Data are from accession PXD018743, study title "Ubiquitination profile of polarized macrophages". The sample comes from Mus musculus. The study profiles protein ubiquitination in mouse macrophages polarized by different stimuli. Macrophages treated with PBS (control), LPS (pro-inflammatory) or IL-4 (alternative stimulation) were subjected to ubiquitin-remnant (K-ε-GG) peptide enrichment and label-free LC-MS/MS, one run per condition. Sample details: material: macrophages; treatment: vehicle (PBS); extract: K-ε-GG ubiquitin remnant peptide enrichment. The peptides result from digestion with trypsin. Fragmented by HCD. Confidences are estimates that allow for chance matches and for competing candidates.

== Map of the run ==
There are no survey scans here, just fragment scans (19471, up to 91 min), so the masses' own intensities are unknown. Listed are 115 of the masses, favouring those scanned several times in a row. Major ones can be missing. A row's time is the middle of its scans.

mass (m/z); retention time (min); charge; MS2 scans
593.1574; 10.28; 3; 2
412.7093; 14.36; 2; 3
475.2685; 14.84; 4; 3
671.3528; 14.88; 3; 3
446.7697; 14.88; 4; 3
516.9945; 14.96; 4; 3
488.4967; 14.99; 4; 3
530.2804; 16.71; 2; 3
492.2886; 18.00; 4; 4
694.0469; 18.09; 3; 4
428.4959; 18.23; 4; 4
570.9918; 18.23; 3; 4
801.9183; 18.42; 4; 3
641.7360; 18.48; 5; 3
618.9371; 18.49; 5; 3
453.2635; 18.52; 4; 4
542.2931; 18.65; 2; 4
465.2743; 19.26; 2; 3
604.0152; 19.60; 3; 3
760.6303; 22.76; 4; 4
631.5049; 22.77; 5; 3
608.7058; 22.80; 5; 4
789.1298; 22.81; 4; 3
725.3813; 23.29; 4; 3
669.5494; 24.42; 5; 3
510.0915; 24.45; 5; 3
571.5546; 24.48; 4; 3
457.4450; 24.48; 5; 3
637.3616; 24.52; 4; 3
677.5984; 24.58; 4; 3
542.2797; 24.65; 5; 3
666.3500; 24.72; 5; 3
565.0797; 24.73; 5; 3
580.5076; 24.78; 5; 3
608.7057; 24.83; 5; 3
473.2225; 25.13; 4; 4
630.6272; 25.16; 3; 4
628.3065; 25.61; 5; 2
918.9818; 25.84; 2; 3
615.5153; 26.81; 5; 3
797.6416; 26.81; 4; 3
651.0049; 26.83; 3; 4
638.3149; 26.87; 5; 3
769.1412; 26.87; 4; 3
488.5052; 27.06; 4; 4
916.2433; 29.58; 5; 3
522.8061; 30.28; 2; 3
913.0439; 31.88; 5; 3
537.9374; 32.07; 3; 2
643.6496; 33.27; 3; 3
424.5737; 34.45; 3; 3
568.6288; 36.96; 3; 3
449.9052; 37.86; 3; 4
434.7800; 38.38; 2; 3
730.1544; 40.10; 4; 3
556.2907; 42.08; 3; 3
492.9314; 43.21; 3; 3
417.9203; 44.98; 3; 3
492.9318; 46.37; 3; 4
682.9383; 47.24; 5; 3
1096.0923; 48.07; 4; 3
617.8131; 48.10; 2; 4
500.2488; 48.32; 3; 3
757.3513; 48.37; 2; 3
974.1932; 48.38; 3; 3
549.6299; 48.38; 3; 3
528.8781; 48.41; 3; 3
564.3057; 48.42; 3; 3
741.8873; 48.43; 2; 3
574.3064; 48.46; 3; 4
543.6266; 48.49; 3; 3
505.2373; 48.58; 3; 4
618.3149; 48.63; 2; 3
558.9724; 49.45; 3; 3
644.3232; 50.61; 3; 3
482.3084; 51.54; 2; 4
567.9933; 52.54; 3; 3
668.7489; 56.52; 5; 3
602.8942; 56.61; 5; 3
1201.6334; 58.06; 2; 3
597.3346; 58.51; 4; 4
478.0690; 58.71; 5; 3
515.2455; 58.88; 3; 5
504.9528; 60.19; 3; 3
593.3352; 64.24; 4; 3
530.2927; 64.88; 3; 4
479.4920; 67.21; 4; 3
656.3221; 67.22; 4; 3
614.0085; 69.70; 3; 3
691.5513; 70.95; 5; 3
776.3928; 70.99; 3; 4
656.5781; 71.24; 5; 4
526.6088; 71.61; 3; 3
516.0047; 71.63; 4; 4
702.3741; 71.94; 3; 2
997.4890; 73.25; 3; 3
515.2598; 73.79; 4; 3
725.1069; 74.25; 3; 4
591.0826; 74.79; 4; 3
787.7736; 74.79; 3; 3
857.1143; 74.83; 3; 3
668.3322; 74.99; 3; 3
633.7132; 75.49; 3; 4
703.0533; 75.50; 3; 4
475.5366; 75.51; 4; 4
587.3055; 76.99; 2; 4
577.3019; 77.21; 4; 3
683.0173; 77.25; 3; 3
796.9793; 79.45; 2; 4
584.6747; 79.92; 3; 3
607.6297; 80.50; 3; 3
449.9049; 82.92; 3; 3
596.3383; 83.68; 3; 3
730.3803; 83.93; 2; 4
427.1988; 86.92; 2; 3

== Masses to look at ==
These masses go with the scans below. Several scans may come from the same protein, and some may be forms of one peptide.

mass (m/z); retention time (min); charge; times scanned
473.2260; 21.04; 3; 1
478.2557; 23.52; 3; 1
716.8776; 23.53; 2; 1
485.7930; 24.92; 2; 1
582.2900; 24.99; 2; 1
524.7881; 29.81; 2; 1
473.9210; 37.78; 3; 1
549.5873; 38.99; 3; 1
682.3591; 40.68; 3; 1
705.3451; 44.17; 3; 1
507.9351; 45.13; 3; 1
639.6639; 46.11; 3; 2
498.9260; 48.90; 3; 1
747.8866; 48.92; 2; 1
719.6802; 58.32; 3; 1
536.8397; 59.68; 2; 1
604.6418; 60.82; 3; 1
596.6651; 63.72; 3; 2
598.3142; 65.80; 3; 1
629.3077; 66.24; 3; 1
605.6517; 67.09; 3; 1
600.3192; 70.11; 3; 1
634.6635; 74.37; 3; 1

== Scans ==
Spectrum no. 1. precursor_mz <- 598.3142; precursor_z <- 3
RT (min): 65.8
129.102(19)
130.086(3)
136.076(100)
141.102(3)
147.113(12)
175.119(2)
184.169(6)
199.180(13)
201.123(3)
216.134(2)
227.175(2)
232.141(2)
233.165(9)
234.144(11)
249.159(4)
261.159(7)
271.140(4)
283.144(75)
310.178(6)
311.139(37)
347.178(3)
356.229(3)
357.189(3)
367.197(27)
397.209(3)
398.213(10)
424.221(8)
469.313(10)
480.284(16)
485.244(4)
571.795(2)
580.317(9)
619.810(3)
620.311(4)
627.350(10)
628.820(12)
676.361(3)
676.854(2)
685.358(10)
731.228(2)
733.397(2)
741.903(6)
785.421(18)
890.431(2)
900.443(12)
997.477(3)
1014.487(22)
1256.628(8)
Putative peptide: YFLLK[+114.0429]NDGTFIGYK (confidence 99%)
Fragment annotation:
  136.076 Y immonium
  283.144 a2
  311.139 b2
  367.197 y3
  1014.487 y9
  129.102 y1-H2O
  785.421 y7
  480.284 y4
  199.180 int(LL-CO)
  628.820 y10++
  900.443 y8
  147.113 y1
  685.358 y11++
  469.313 int(LLK[+114.0429])
  627.350 y5
  233.165 int(FL-CO)
  1256.628 y10
  424.221 b3
  261.159 int(FL)
  310.178 y2
  741.903 y12++
  620.311 y10-NH3++
  356.229 int(LK[+114.0429])
  130.086 y1-NH3
  619.810 y10-H2O++
  676.361 y11-H2O++
  357.189 int(K[+114.0429]N)
  676.854 y11-NH3++
  733.397 y12-NH3++
  227.175 int(LL)

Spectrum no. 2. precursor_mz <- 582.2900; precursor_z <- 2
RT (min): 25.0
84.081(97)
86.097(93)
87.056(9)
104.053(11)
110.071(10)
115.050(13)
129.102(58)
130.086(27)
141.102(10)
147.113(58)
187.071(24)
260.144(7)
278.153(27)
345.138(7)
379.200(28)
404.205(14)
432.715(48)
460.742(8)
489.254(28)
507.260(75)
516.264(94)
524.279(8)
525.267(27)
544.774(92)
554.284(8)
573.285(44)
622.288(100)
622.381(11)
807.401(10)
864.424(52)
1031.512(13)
Putative peptide: EGIK[+114.0429]DGATMK (confidence 99%)
Fragment annotation:
  622.288 y6
  84.081 K-NH3 immonium
  86.097 L/I immonium
  507.260 y5
  147.113 y1
  129.102 y1-H2O
  864.424 y7
  432.715 y7++
  573.285 p-H2O++
  379.200 y3
  489.254 y8++
  130.086 y1-NH3
  278.153 y2
  525.267 b4-NH3
  187.071 b2
  104.053 M immonium
  524.279 b4-H2O
  345.138 int(DGAT)
  260.144 y2-H2O

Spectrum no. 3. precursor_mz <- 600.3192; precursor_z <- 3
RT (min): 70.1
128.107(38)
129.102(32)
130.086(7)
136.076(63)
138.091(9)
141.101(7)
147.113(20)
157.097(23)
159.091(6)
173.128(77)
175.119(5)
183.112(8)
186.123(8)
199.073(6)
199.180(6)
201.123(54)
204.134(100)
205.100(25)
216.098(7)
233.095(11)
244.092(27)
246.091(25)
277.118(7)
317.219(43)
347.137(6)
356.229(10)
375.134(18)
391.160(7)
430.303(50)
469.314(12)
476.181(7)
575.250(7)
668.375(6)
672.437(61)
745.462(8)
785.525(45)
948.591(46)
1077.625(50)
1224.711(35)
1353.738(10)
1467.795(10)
Putative peptide: VTMNEFEYLK[+114.0429]LLGK (confidence 99%)
Fragment annotation:
  204.134 y2
  173.128 a2
  136.076 Y immonium
  672.437 y5
  201.123 b2
  430.303 y4
  1077.625 y8
  948.591 y7
  785.525 y6
  317.219 y3
  1224.711 y9
  129.102 y1-H2O
  244.092 int(NE)
  246.091 int(MN)
  205.100 int(TM-CO)
  147.113 y1
  375.134 int(MNE)
  469.314 int(LK[+114.0429]L)
  233.095 int(TM)
  1467.795 y11
  356.229 int(LK[+114.0429])
  1353.738 y10
  186.123 y2-H2O
  183.112 b2-H2O
  216.098 int(NE-CO)
  391.160 int(NEF)
  476.181 int(TMNE)
  130.086 y1-NH3
  575.250 b5
  277.118 int(EF)
  668.375 y10-H2O++
  347.137 int(TMN)

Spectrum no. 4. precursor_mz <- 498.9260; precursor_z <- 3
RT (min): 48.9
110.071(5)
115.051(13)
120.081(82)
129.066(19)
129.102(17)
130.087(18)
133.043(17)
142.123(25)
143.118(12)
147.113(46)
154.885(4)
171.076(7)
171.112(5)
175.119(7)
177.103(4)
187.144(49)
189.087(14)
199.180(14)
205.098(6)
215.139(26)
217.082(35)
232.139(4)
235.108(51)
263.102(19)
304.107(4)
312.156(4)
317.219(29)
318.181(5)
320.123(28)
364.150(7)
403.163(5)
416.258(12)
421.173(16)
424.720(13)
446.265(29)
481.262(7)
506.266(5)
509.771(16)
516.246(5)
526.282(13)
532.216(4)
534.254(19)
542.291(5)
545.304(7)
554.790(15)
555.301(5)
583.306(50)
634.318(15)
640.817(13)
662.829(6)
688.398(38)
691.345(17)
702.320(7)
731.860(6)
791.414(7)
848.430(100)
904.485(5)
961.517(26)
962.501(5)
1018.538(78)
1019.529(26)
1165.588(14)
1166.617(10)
Putative peptide: ITDFGLC[+57.0215]K[+114.0429]EGIK (confidence 99%)
Fragment annotation:
  848.430 y6
  120.081 F immonium
  1018.538 y8
  235.108 int(DF-CO)
  583.306 y9++
  187.144 a2
  147.113 y1
  688.398 y5
  217.082 int(TD)
  446.265 y4
  317.219 y3
  320.123 int(DFG)
  961.517 y7
  215.139 b2
  263.102 int(DF)
  534.254 b5
  130.087 y1-NH3
  133.043 C(cam) immonium
  691.345 y11++
  129.102 y1-H2O
  509.771 y8++
  421.173 int(TDFG)
  189.087 int(TD-CO)
  424.720 y6++
  640.817 y10++
  143.118 int(GL-CO)
  481.262 y7++
  364.150 int(TDF)
  205.098 int(FG)
  171.112 int(GL)
  318.181 int(FGL)
  542.291 int(K[+114.0429]EGI)
  516.246 b5-H2O
  532.216 int(C[+57.0215]K[+114.0429]E)
  312.156 b3-H2O
  177.103 int(FG-CO)

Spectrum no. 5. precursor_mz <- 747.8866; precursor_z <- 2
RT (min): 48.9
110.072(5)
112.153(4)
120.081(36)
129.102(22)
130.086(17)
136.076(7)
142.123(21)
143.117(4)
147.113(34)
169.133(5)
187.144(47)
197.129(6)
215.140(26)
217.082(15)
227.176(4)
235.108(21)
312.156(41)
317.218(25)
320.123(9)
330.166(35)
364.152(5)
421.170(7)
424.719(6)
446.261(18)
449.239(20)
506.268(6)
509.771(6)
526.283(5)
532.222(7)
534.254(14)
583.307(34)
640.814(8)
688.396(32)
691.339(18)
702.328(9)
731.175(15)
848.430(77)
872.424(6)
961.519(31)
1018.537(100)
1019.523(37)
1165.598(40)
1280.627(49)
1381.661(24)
Same neutral mass as scan 4, at another charge and at about the same time. The peaks in common include that scan's y6, y6++, y7, y8, y8++, y9++, y10++ and y11++.
Putative peptide: ITDFGLC[+57.0215]K[+114.0429]EGIK (confidence 99%)
Fragment annotation:
  1018.537 y8
  848.430 y6
  1280.627 y10
  187.144 a2
  312.156 b3-H2O
  1165.598 y9
  120.081 F immonium
  330.166 b3
  147.113 y1
  583.307 y9++
  688.396 y5
  961.519 y7
  215.140 b2
  317.218 y3
  1381.661 y11
  129.102 y1-H2O
  691.339 y11++
  446.261 y4
  130.086 y1-NH3
  217.082 int(TD)
  534.254 b5
  320.123 int(DFG)
  640.814 y10++
  532.222 int(C[+57.0215]K[+114.0429]E)
  421.170 int(TDFG)
  509.771 y8++
  197.129 b2-H2O
  424.719 y6++
  364.152 int(TDF)

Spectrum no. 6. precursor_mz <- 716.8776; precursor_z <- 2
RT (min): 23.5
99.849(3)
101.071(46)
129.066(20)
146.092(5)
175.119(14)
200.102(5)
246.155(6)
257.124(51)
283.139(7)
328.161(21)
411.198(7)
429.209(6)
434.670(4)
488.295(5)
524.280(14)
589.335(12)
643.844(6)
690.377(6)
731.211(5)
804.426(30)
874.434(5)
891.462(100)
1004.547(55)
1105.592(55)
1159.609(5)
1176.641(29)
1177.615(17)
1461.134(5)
Putative peptide: GAQATLSNTTK[+114.0429]AR (confidence 99%)
Fragment annotation:
  891.462 y7
  1004.547 y8
  1105.592 y9
  257.124 b3
  101.071 a2
  804.426 y6
  1176.641 y10
  328.161 b4
  129.066 b2
  175.119 y1
  524.280 b6-H2O
  589.335 y4
  411.198 b5-H2O
  429.209 b5
  246.155 y2
  643.844 y11-H2O++
  200.102 int(AQ)
  1159.609 y10-NH3
  874.434 y7-NH3
  488.295 y3

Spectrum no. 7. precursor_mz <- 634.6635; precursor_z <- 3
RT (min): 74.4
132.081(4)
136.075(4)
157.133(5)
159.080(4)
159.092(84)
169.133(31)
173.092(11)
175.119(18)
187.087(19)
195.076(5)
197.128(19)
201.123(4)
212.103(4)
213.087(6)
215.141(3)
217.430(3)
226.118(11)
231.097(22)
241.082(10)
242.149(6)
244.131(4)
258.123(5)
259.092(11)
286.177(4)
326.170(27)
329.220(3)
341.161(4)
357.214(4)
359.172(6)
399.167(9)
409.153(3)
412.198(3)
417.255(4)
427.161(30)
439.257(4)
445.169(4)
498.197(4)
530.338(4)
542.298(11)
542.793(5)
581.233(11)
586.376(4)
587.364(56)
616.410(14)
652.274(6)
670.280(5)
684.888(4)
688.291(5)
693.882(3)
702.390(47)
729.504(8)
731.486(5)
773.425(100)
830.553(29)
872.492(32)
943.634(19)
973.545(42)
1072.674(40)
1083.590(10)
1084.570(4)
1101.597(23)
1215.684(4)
Putative peptide: EEWATAIQTVADGLK[+114.0429]R (confidence 99%)
Fragment annotation:
  773.425 y6
  159.092 W immonium
  587.364 y4
  702.390 y5
  973.545 y8
  872.492 y7
  427.161 b3-H2O
  1101.597 y9
  231.097 a2
  175.119 y1
  259.092 b2
  542.298 y9-H2O++
  226.118 int(ATA-H2O)
  173.092 int(AT)
  241.082 b2-H2O
  1083.590 y9-H2O
  242.149 int(IQ)
  359.172 int(WAT)
  670.280 b6-H2O
  258.123 int(WA)
  688.291 b6
  542.793 y9-NH3++
  445.169 b3
  684.888 y12-H2O++
  201.123 int(TV)
  341.161 int(WAT-H2O)
  530.338 y3
  244.131 int(ATA)
  417.255 y2
  498.197 b4-H2O
  1084.570 y9-NH3
  357.214 int(ATAI)
  286.177 int(TAI)
  693.882 y12++

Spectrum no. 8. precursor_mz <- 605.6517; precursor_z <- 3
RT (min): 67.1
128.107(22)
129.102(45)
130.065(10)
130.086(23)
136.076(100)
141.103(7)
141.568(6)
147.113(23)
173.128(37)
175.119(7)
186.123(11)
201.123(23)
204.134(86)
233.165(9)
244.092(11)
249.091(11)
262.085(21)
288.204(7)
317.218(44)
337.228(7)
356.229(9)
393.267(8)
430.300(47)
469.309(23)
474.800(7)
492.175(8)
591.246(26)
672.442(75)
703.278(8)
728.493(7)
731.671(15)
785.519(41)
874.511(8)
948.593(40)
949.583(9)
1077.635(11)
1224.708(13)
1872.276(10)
Compared with scan 3, this peptide measures about 16.00 Da heavier. Recurring here: that scan's y2, y3, y4, y5, y6, y7, y8 and y9. Shifted by that mass: scan 3's b5 to 591.246.
Putative peptide: VTM[+15.9949]NEFEYLK[+114.0429]LLGK (confidence 99%)
Fragment annotation:
  136.076 Y immonium
  204.134 y2
  672.442 y5
  430.300 y4
  129.102 y1-H2O
  317.218 y3
  785.519 y6
  948.593 y7
  173.128 a2
  591.246 b5
  147.113 y1
  201.123 b2
  130.086 y1-NH3
  262.085 int(M[+15.9949]N)
  1224.708 y9
  244.092 int(NE)
  249.091 int(TM[+15.9949])
  186.123 y2-H2O
  1077.635 y8
  356.229 int(LK[+114.0429])
  393.267 y6++
  492.175 int(TM[+15.9949]NE)
  474.800 y7++

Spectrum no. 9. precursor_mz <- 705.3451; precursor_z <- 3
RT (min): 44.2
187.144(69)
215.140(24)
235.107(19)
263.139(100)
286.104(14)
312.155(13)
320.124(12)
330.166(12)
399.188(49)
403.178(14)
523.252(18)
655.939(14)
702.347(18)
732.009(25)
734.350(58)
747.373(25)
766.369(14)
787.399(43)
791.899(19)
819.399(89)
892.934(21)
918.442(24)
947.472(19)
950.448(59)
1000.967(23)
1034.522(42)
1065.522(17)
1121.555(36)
Against scan 5, the neutral mass is about 619.25 Da heavier. Recurring here: scan 5's b2 and b3. Moved by the same mass, divided by the ion's charge: that scan's y1 to 766.369 (y7 here), y4 to 1065.522 (y10 here), y6++ to 734.350 (y12++ here), y8++ to 819.399 (y14++ here), y9++ to 892.934 (y15++ here).
Putative peptide: ITDFGLC[+57.0215]K[+114.0429]EGIKDGATM[+15.9949]K (confidence 90%)
Fragment annotation:
  819.399 y14++
  187.144 a2
  950.448 y16++
  734.350 y12++
  787.399 y14-CH4SO++
  215.140 b2
  1000.967 y17++
  892.934 y15++
  523.252 y5
  702.347 y12-CH4SO++
  1065.522 y10
  766.369 y7
  312.155 b3-H2O
  320.124 int(DFG)
  330.166 b3

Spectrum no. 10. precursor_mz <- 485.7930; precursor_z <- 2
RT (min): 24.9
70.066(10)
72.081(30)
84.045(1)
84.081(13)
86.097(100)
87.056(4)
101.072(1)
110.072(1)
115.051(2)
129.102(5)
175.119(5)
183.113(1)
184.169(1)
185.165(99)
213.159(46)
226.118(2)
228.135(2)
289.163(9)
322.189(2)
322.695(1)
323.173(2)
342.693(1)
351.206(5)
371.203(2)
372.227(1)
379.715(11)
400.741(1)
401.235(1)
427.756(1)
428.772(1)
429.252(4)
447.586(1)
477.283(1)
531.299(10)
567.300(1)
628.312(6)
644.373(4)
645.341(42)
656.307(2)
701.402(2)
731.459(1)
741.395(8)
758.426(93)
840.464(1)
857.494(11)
Putative peptide: LVLNK[+114.0429]NR (confidence 99%)
Fragment annotation:
  86.097 L/I immonium
  185.165 a2
  758.426 y5
  213.159 b2
  645.341 y4
  72.081 V immonium
  857.494 y6
  379.715 y5++
  531.299 y3
  289.163 y2
  741.395 y5-NH3
  628.312 y4-NH3
  175.119 y1
  87.056 N immonium
  429.252 y6++
  371.203 y5-NH3++
  323.173 y4++
  228.135 int(LN)
  840.464 y6-NH3
  477.283 p-NH3++

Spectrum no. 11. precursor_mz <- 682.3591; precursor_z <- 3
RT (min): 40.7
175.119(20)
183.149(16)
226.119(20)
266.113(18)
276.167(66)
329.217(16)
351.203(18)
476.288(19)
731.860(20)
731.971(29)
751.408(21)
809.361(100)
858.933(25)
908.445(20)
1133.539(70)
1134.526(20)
Putative peptide: KLSPPFK[+114.0429]PQVTSETDTR (confidence 85%) / none of these (confidence 15%)
Fragment annotation:
  809.361 y7
  1133.539 y10
  276.167 y2
  858.933 y14++
  908.445 y8
  175.119 y1
  226.119 int(PQ)
  329.217 b3

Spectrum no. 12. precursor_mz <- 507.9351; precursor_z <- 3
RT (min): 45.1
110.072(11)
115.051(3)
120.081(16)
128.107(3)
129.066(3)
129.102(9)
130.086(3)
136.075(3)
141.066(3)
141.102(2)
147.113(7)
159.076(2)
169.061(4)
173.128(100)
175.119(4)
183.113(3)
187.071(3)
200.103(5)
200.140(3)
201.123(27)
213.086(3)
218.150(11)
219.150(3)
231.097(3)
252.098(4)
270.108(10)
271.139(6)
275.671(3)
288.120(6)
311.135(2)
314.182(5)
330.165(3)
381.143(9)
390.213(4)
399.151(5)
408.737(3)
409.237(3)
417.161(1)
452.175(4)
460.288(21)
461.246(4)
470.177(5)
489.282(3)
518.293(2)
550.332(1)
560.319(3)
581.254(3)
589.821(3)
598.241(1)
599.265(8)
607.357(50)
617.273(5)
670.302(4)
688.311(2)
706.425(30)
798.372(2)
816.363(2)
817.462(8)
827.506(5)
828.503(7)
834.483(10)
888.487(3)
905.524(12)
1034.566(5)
Putative peptide: SLEGTEAQVFK[+114.0429]AK (confidence 99%)
Fragment annotation:
  173.128 a2
  607.357 y4
  706.425 y5
  201.123 b2
  460.288 y3
  120.081 F immonium
  905.524 y7
  218.150 y2
  270.108 int(EGT-H2O)
  834.483 y6
  129.102 y1-H2O
  817.462 y6-NH3
  599.265 b6-H2O
  147.113 y1
  288.120 int(EGT)
  617.273 b6
  314.182 int(K[+114.0429]A)
  1034.566 y8
  200.103 int(AQ)
  670.302 b7-H2O
  390.213 int(FK[+114.0429])
  169.061 int(EG-H2O)
  231.097 int(TE)
  183.113 b2-H2O
  130.086 y1-NH3
  489.282 int(VFK[+114.0429])
  200.140 y2-H2O
  187.071 int(EG)
  888.487 y7-NH3
  409.237 y6-NH3++
  213.086 int(TE-H2O)
  141.066 int(GT-H2O)
  330.165 b3
  560.319 int(VFK[+114.0429]A)
  688.311 b7
  159.076 int(GT)
  417.161 int(EGTE)

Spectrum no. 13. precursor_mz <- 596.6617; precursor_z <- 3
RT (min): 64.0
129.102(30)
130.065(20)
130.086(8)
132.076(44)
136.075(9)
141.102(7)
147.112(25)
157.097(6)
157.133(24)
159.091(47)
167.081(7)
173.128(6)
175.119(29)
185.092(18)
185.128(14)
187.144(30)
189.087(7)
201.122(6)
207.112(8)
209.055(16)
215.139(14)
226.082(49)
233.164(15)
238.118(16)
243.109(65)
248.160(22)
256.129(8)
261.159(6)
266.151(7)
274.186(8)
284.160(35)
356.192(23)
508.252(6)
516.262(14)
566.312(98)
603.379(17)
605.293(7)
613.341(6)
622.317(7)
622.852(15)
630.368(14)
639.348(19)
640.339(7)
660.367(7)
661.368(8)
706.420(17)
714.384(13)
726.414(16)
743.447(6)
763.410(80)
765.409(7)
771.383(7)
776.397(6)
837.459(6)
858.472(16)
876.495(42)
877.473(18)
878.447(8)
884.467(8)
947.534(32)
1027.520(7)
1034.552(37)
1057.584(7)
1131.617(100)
Putative peptide: NQLTSLPSAIC[+57.0215]K[+114.0429]LTK (confidence 99%)
Fragment annotation:
  1131.617 y9
  566.312 y9++
  763.410 y5
  243.109 b2
  226.082 b2-NH3
  876.495 y6
  947.534 y7
  187.144 int(LT-CO)
  129.102 y1-H2O
  147.112 y1
  157.133 int(AI-CO)
  356.192 b3
  248.160 y2
  639.348 b6-H2O
  185.092 int(PS)
  603.379 y4
  238.118 int(PSA-H2O)
  622.852 y10++
  215.139 int(LT)
  185.128 int(AI)
  516.262 int(IC[+57.0215]K[+114.0429])
  256.129 int(PSA)
  130.086 y1-NH3
  189.087 int(TS)
  771.383 int(PSAIC[+57.0215]K[+114.0429])
  167.081 int(PS-H2O)
  173.128 int(SL-CO)
  157.097 int(PS-CO)
  201.122 int(SL)
  837.459 y14++

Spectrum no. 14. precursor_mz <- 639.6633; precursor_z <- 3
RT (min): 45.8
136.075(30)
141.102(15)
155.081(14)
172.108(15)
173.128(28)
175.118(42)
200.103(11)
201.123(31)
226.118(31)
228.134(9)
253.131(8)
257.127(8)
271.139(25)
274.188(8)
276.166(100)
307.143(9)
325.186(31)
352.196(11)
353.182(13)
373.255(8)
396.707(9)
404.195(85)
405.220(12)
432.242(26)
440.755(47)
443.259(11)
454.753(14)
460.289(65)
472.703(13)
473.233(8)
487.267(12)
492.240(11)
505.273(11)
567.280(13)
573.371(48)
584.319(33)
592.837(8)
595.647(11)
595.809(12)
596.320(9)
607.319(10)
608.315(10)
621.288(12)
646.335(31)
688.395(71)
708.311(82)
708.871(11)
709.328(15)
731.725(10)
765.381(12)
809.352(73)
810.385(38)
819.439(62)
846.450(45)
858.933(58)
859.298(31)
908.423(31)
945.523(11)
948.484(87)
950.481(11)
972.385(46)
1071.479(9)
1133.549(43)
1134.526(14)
Compared with scan 11, the neutral mass is about 128.09 Da lighter. Shared peaks include that scan's y1, y2, y7, y10 and y14++. Moved by the same mass: that scan's b3 to 201.123 (b2 here).
Putative peptide: LSPPFK[+114.0429]PQVTSETDTR (confidence 99%)
Fragment annotation:
  276.166 y2
  708.311 y6
  809.352 y7
  858.933 y14++
  1133.549 y10
  175.118 y1
  584.319 int(PPFK[+114.0429])
  325.186 int(PQV)
  908.423 y8
  201.123 b2
  173.128 a2
  432.242 b7-H2O++
  567.280 y10++
  621.288 y5
  487.267 int(PFK[+114.0429])
  505.273 b8++
  492.240 y4
  596.320 b10-H2O++

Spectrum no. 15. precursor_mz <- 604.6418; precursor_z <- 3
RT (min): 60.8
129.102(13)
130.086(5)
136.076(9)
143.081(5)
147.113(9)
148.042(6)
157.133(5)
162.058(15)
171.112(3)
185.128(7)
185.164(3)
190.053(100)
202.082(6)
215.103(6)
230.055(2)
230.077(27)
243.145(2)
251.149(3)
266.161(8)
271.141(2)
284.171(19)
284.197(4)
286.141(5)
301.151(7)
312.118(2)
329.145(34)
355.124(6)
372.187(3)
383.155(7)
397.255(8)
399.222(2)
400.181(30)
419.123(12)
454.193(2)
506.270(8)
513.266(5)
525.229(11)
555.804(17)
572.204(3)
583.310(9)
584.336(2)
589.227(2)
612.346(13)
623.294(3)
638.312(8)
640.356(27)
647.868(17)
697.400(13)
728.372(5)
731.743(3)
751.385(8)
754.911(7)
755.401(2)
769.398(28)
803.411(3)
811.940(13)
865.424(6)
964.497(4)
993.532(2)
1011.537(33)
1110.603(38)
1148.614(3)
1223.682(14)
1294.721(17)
Putative peptide: [+42.0106]-M[+15.9949]NDVAIVK[+114.0429]EGWLHK (confidence 99%)
Fragment annotation:
  190.053 b1
  1110.603 y8
  329.145 int(NDV)
  1011.537 y7
  400.181 int(NDVA)
  769.398 y6
  230.077 int(ND)
  640.356 y5
  284.171 y2
  1294.721 y10
  555.804 y8++
  647.868 y10++
  162.058 a1
  1223.682 y9
  697.400 y11++
  811.940 y13++
  612.346 y9++
  129.102 y1-H2O
  419.123 b3
  525.229 b5-CH4SO
  147.113 y1
  583.310 p-CH4SO+++
  266.161 y2-H2O
  751.385 y6-H2O
  397.255 y3
  638.312 b6-CH4SO
  506.270 y7++
  185.128 int(AI)
  754.911 y12++
  202.082 int(ND-CO)
  215.103 int(DV)
  355.124 b3-CH4SO
  130.086 y1-NH3
  286.141 int(DVA)
  157.133 int(AI-CO)
  284.197 int(VAI)
  251.149 int(LH)
  171.112 int(VA)
  572.204 b5-NH3
  372.187 int(K[+114.0429]E)
  584.336 int(IVK[+114.0429]E)
  454.193 b4-CH4SO
  589.227 b5
  399.222 int(DVAI)
  993.532 y7-H2O

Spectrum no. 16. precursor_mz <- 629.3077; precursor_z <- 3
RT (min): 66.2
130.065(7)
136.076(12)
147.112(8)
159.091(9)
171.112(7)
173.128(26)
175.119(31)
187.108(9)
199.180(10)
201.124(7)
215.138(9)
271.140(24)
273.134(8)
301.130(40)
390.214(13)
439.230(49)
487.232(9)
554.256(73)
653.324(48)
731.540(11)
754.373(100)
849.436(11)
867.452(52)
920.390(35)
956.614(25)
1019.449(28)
Putative peptide: FK[+114.0429]NWDDVLTVDYTR (confidence 99%)
Fragment annotation:
  754.373 y6
  554.256 y4
  867.452 y7
  439.230 y3
  653.324 y5
  301.130 int(NW)
  920.390 b6
  175.119 y1
  1019.449 b7
  173.128 int(TV-CO)
  390.214 b2
  136.076 Y immonium
  159.091 W immonium
  215.138 int(LT)
  487.232 b3-NH3
  273.134 int(NW-CO)
  201.124 int(TV)

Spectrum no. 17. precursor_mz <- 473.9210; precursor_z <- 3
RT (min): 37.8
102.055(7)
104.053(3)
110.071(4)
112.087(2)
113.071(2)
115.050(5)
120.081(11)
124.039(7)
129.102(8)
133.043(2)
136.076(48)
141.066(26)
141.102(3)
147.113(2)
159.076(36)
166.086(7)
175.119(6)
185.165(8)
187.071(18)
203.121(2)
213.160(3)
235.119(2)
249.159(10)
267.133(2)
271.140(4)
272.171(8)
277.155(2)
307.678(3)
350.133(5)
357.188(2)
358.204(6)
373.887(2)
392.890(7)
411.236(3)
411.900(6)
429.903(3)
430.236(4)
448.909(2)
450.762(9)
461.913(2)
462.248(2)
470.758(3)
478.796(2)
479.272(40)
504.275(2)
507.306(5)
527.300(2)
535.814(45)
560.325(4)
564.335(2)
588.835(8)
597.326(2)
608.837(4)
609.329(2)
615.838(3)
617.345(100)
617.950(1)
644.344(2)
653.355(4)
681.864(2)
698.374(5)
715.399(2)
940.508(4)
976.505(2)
Putative peptide: GEYIK[+114.0429]TWRPR (confidence 99%)
Fragment annotation:
  617.345 y8++
  136.076 Y immonium
  535.814 y7++
  479.272 y6++
  159.076 a2
  187.071 b2
  249.159 int(YI-CO)
  272.171 y2
  102.055 E immonium
  175.119 y1
  358.204 y5++
  411.900 y8+++
  698.374 y5-NH3
  350.133 b3
  608.837 y8-NH3++
  940.508 y6-NH3
  470.758 y6-NH3++
  307.678 y4++
  597.326 y4-NH3
  112.087 R-NH3 immonium
  527.300 y7-NH3++
  277.155 int(YI)
  681.864 y9++
  715.399 y5

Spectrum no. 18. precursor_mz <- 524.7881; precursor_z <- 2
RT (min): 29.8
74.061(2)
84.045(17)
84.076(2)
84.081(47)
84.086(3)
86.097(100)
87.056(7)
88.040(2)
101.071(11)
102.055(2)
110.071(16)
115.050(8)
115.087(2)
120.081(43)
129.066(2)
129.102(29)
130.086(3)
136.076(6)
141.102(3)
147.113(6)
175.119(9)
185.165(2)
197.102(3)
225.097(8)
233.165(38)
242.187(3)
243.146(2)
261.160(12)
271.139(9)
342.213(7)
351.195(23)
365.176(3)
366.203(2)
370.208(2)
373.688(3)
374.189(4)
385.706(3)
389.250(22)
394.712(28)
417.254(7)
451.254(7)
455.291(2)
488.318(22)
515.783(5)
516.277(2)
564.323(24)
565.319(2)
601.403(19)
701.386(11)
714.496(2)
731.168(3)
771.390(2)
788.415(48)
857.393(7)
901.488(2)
Putative peptide: FLSHFK[+114.0429]R (confidence 99%)
Fragment annotation:
  86.097 L/I immonium
  788.415 y5
  120.081 F immonium
  233.165 a2
  394.712 y5++
  564.323 y3
  351.195 y4++
  110.071 H immonium
  261.160 b2
  701.386 y4
  175.119 y1
  225.097 int(SH)
  451.254 y6++
  417.254 y2
  515.783 p-H2O++
  385.706 y5-H2O++
  197.102 int(SH-CO)
  771.390 y5-NH3
  243.146 b2-H2O
  516.277 p-NH3++

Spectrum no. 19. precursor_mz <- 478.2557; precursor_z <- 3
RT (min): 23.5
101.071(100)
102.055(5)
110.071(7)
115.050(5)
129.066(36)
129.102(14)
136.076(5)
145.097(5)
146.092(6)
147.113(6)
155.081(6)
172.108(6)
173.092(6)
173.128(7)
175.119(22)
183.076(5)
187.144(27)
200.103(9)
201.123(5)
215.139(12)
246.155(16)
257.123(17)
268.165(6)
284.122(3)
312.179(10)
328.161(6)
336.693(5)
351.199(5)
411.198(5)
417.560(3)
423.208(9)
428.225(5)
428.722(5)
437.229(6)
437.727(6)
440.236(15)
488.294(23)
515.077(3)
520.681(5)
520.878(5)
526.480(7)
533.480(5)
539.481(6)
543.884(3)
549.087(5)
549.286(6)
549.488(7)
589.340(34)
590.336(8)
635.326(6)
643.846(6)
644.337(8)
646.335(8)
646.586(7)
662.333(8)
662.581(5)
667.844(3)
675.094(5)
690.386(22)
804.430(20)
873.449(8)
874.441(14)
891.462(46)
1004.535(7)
Same neutral mass as scan 6, at another charge and at about the same time. Recurring here: scan 6's b3, b4, y1, y2, y3, y4, y6 and y7.
Putative peptide: GAQATLSNTTK[+114.0429]AR (confidence 99%)
Fragment annotation:
  101.071 a2
  891.462 y7
  129.066 b2
  589.340 y4
  187.144 int(TL-CO)
  488.294 y3
  175.119 y1
  690.386 y5
  804.430 y6
  257.123 b3
  246.155 y2
  874.441 y7-NH3
  215.139 int(TL)
  200.103 int(AQ)
  644.337 y11-NH3++
  873.449 y7-H2O
  173.128 int(LS-CO)
  643.846 y11-H2O++
  437.727 y7-H2O++ M+1
  173.092 int(AT)
  172.108 int(AQ-CO)
  155.081 int(AT-H2O)
  328.161 b4
  437.229 y7-H2O++
  201.123 int(LS)
  145.097 int(AT-CO)
  336.693 y5-H2O++
  411.198 b5-H2O

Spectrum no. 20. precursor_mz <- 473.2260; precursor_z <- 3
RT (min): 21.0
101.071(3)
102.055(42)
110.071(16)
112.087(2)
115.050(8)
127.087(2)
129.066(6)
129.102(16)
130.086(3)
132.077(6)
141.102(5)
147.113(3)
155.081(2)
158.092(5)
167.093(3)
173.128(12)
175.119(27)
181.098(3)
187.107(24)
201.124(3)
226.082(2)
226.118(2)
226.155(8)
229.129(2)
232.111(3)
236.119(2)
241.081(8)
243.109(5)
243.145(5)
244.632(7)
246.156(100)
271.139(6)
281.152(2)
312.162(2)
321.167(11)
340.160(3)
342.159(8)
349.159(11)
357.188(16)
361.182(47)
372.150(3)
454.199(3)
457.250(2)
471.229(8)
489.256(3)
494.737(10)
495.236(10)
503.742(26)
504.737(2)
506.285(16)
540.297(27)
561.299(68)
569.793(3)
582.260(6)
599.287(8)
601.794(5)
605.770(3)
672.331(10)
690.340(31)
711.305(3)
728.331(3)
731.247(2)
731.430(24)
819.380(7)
Putative peptide: NK[+114.0429]NQEESIDAR (confidence 99%)
Fragment annotation:
  246.156 y2
  561.299 y5
  361.182 y3
  102.055 E immonium
  690.340 y6
  175.119 y1
  357.188 b2
  173.128 int(SI-CO)
  672.331 y6-H2O
  471.229 b3
  599.287 b4
  819.380 y7
  582.260 b4-NH3
  243.109 int(NQ)
  158.092 y1-NH3
  340.160 b2-NH3
  728.331 b5
  454.199 b3-NH3
  711.305 b5-NH3
  372.150 int(NQE)
  101.071 Q immonium
  201.124 int(SI)
  181.098 y3++
  229.129 y2-NH3
  236.119 b3++
  112.087 R-NH3 immonium
  281.152 y5++

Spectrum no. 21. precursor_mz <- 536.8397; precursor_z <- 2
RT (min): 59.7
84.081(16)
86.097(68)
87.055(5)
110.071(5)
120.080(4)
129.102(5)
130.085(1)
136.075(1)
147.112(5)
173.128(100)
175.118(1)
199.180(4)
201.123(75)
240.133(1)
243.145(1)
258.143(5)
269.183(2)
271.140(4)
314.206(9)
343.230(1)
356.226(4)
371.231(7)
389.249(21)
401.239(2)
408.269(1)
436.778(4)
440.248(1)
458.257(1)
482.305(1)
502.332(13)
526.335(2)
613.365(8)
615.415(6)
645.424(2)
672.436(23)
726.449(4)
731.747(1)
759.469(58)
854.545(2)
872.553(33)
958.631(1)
Putative peptide: SLLSGLLK[+114.0429]K (confidence 99%)
Fragment annotation:
  173.128 a2
  201.123 b2
  86.097 L/I immonium
  759.469 y6
  872.553 y7
  672.436 y5
  389.249 y2
  84.081 K-NH3 immonium
  502.332 y3
  314.206 b3
  371.231 y6-H2O++
  615.415 y4
  129.102 y1-H2O
  147.112 y1
  258.143 int(LSG)
  436.778 y7++
  356.226 int(LK[+114.0429])
  854.545 y7-H2O
  401.239 b4
  526.335 int(GLLK[+114.0429])
  440.248 b5-H2O
  458.257 b5
  130.085 y1-NH3
  240.133 int(LSG-H2O)

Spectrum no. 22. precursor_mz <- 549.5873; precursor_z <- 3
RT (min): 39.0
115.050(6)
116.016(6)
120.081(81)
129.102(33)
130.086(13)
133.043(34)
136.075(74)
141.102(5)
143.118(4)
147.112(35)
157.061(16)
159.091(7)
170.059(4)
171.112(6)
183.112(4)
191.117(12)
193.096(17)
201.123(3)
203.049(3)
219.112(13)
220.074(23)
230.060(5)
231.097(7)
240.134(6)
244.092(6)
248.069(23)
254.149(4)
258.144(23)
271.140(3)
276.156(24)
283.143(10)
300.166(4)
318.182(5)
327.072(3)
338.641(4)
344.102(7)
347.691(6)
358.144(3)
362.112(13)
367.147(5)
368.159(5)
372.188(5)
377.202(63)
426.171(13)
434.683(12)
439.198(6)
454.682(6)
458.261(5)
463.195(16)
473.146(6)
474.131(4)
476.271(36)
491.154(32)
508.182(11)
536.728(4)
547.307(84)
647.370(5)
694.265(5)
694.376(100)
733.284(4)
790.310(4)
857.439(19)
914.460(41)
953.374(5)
Putative peptide: C[+57.0215]SNEK[+114.0429]GYFAVTEK (confidence 99%)
Fragment annotation:
  694.376 y6
  547.307 y5
  120.081 F immonium
  136.075 Y immonium
  377.202 y3
  914.460 y8
  476.271 y4
  147.112 y1
  133.043 a1
  129.102 y1-H2O
  491.154 b4
  276.156 y2
  248.069 b2
  220.074 a2
  258.144 y2-H2O
  857.439 y7
  130.086 y1-NH3
  219.112 int(FA)
  362.112 b3
  191.117 int(FA-CO)
  344.102 b3-H2O
  231.097 int(TE)
  473.146 b4-H2O
  347.691 y6++
  439.198 int(GYFA)
  244.092 int(NE)
  171.112 int(AV)
  372.188 int(EK[+114.0429])
  318.182 int(FAV)
  458.261 y4-H2O
  368.159 int(GYF)
  953.374 b7
  230.060 b2-H2O
  367.147 b5++
  790.310 b6
  143.118 int(AV-CO)
  300.166 int(K[+114.0429]G)
  474.131 b4-NH3
  183.112 int(VT-H2O)
  358.144 b5-H2O++
  201.123 int(VT)

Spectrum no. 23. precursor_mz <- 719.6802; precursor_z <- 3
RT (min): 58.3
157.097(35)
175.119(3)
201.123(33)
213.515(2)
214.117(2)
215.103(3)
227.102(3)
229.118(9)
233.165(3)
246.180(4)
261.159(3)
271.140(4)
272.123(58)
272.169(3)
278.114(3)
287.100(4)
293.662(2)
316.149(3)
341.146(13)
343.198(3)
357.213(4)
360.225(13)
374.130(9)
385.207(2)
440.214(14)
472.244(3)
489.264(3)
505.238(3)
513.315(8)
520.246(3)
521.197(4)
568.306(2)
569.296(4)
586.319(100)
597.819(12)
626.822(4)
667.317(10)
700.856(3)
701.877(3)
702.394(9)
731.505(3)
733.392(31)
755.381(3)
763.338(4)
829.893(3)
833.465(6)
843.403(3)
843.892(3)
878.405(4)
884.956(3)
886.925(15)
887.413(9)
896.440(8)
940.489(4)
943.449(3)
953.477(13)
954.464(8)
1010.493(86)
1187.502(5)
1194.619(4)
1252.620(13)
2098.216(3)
Putative peptide: GVDLSGNDFK[+114.0429]GGYFPENVK (confidence 99%)
Fragment annotation:
  586.319 y5
  1010.493 y9
  272.123 b3
  157.097 b2
  201.123 int(LS)
  733.392 y6
  886.925 y15++
  440.214 y7-NH3++
  360.225 y3
  341.146 int(PEN)
  1252.620 y10
  953.477 y8
  229.118 int(DL)
  374.130 int(SGND)
  896.440 y7
  878.405 y15-NH3++
  626.822 y10++
  287.100 int(GND)
  246.180 y2
  569.296 y5-NH3
  357.213 a4
  943.449 y16++
  843.403 y14++
  472.244 b5
  505.238 int(DFK[+114.0429])
  316.149 int(DLS)
  227.102 int(PE)
  489.264 y4
  215.103 int(VD)
  278.114 int(GGY)
  343.198 y3-NH3
  214.117 int(NV)
  293.662 y5++
  385.207 b4
  568.306 y5-H2O

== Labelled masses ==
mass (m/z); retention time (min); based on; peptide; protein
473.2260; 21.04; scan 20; NK[+114.0429]NQEESIDAR; Flii
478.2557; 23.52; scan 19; GAQATLSNTTK[+114.0429]AR; Flii
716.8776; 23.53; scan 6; GAQATLSNTTK[+114.0429]AR; Flii
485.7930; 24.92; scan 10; LVLNK[+114.0429]NR; Flii
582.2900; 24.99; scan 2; EGIK[+114.0429]DGATMK; Akt1
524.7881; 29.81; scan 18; FLSHFK[+114.0429]R; Flii
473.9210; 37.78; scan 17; GEYIK[+114.0429]TWRPR; Akt1 (or a close relative)
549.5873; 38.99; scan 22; C[+57.0215]SNEK[+114.0429]GYFAVTEK; Flii
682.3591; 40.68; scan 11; KLSPPFK[+114.0429]PQVTSETDTR; Akt1
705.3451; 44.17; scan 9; ITDFGLC[+57.0215]K[+114.0429]EGIKDGATM[+15.9949]K; Akt1
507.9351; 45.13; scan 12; SLEGTEAQVFK[+114.0429]AK; Flii
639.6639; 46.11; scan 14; LSPPFK[+114.0429]PQVTSETDTR; Akt1
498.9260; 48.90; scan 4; ITDFGLC[+57.0215]K[+114.0429]EGIK; Akt1
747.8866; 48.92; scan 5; ITDFGLC[+57.0215]K[+114.0429]EGIK; Akt1
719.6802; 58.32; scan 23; GVDLSGNDFK[+114.0429]GGYFPENVK; Flii
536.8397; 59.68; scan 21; SLLSGLLK[+114.0429]K; Akt1
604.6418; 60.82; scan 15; [+42.0106]-M[+15.9949]NDVAIVK[+114.0429]EGWLHK; Akt1
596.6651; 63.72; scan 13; NQLTSLPSAIC[+57.0215]K[+114.0429]LTK; Flii
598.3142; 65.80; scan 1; YFLLK[+114.0429]NDGTFIGYK; Akt1
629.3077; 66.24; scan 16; FK[+114.0429]NWDDVLTVDYTR; Flii
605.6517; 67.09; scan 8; VTM[+15.9949]NEFEYLK[+114.0429]LLGK; Akt1
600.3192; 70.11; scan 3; VTMNEFEYLK[+114.0429]LLGK; Akt1
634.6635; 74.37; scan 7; EEWATAIQTVADGLK[+114.0429]R; Akt1

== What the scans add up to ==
- Scans 1, 2, 3, 4, 5, 7, 8, 9, 11, 14, 15, 17 and 21: 11 peptides of RAC-alpha serine/threonine-protein kinase (Akt1, P31750). These scans cover residues 1-14, 16-39, 97-112, 145-158, 290-307, 378-386 and 420-436 of its 480 residues. 1 of the peptides could also come from a close relative.
- Scans 6, 10, 12, 13, 16, 18, 19, 20, 22 and 23: 9 peptides of Protein flightless-1 homolog (Flii, Q9JJ28). These scans cover residues 12-30, 279-293, 345-351, 457-467, 661-673, 822-848, 1032-1038 and 1171-1183 of its 1271 residues.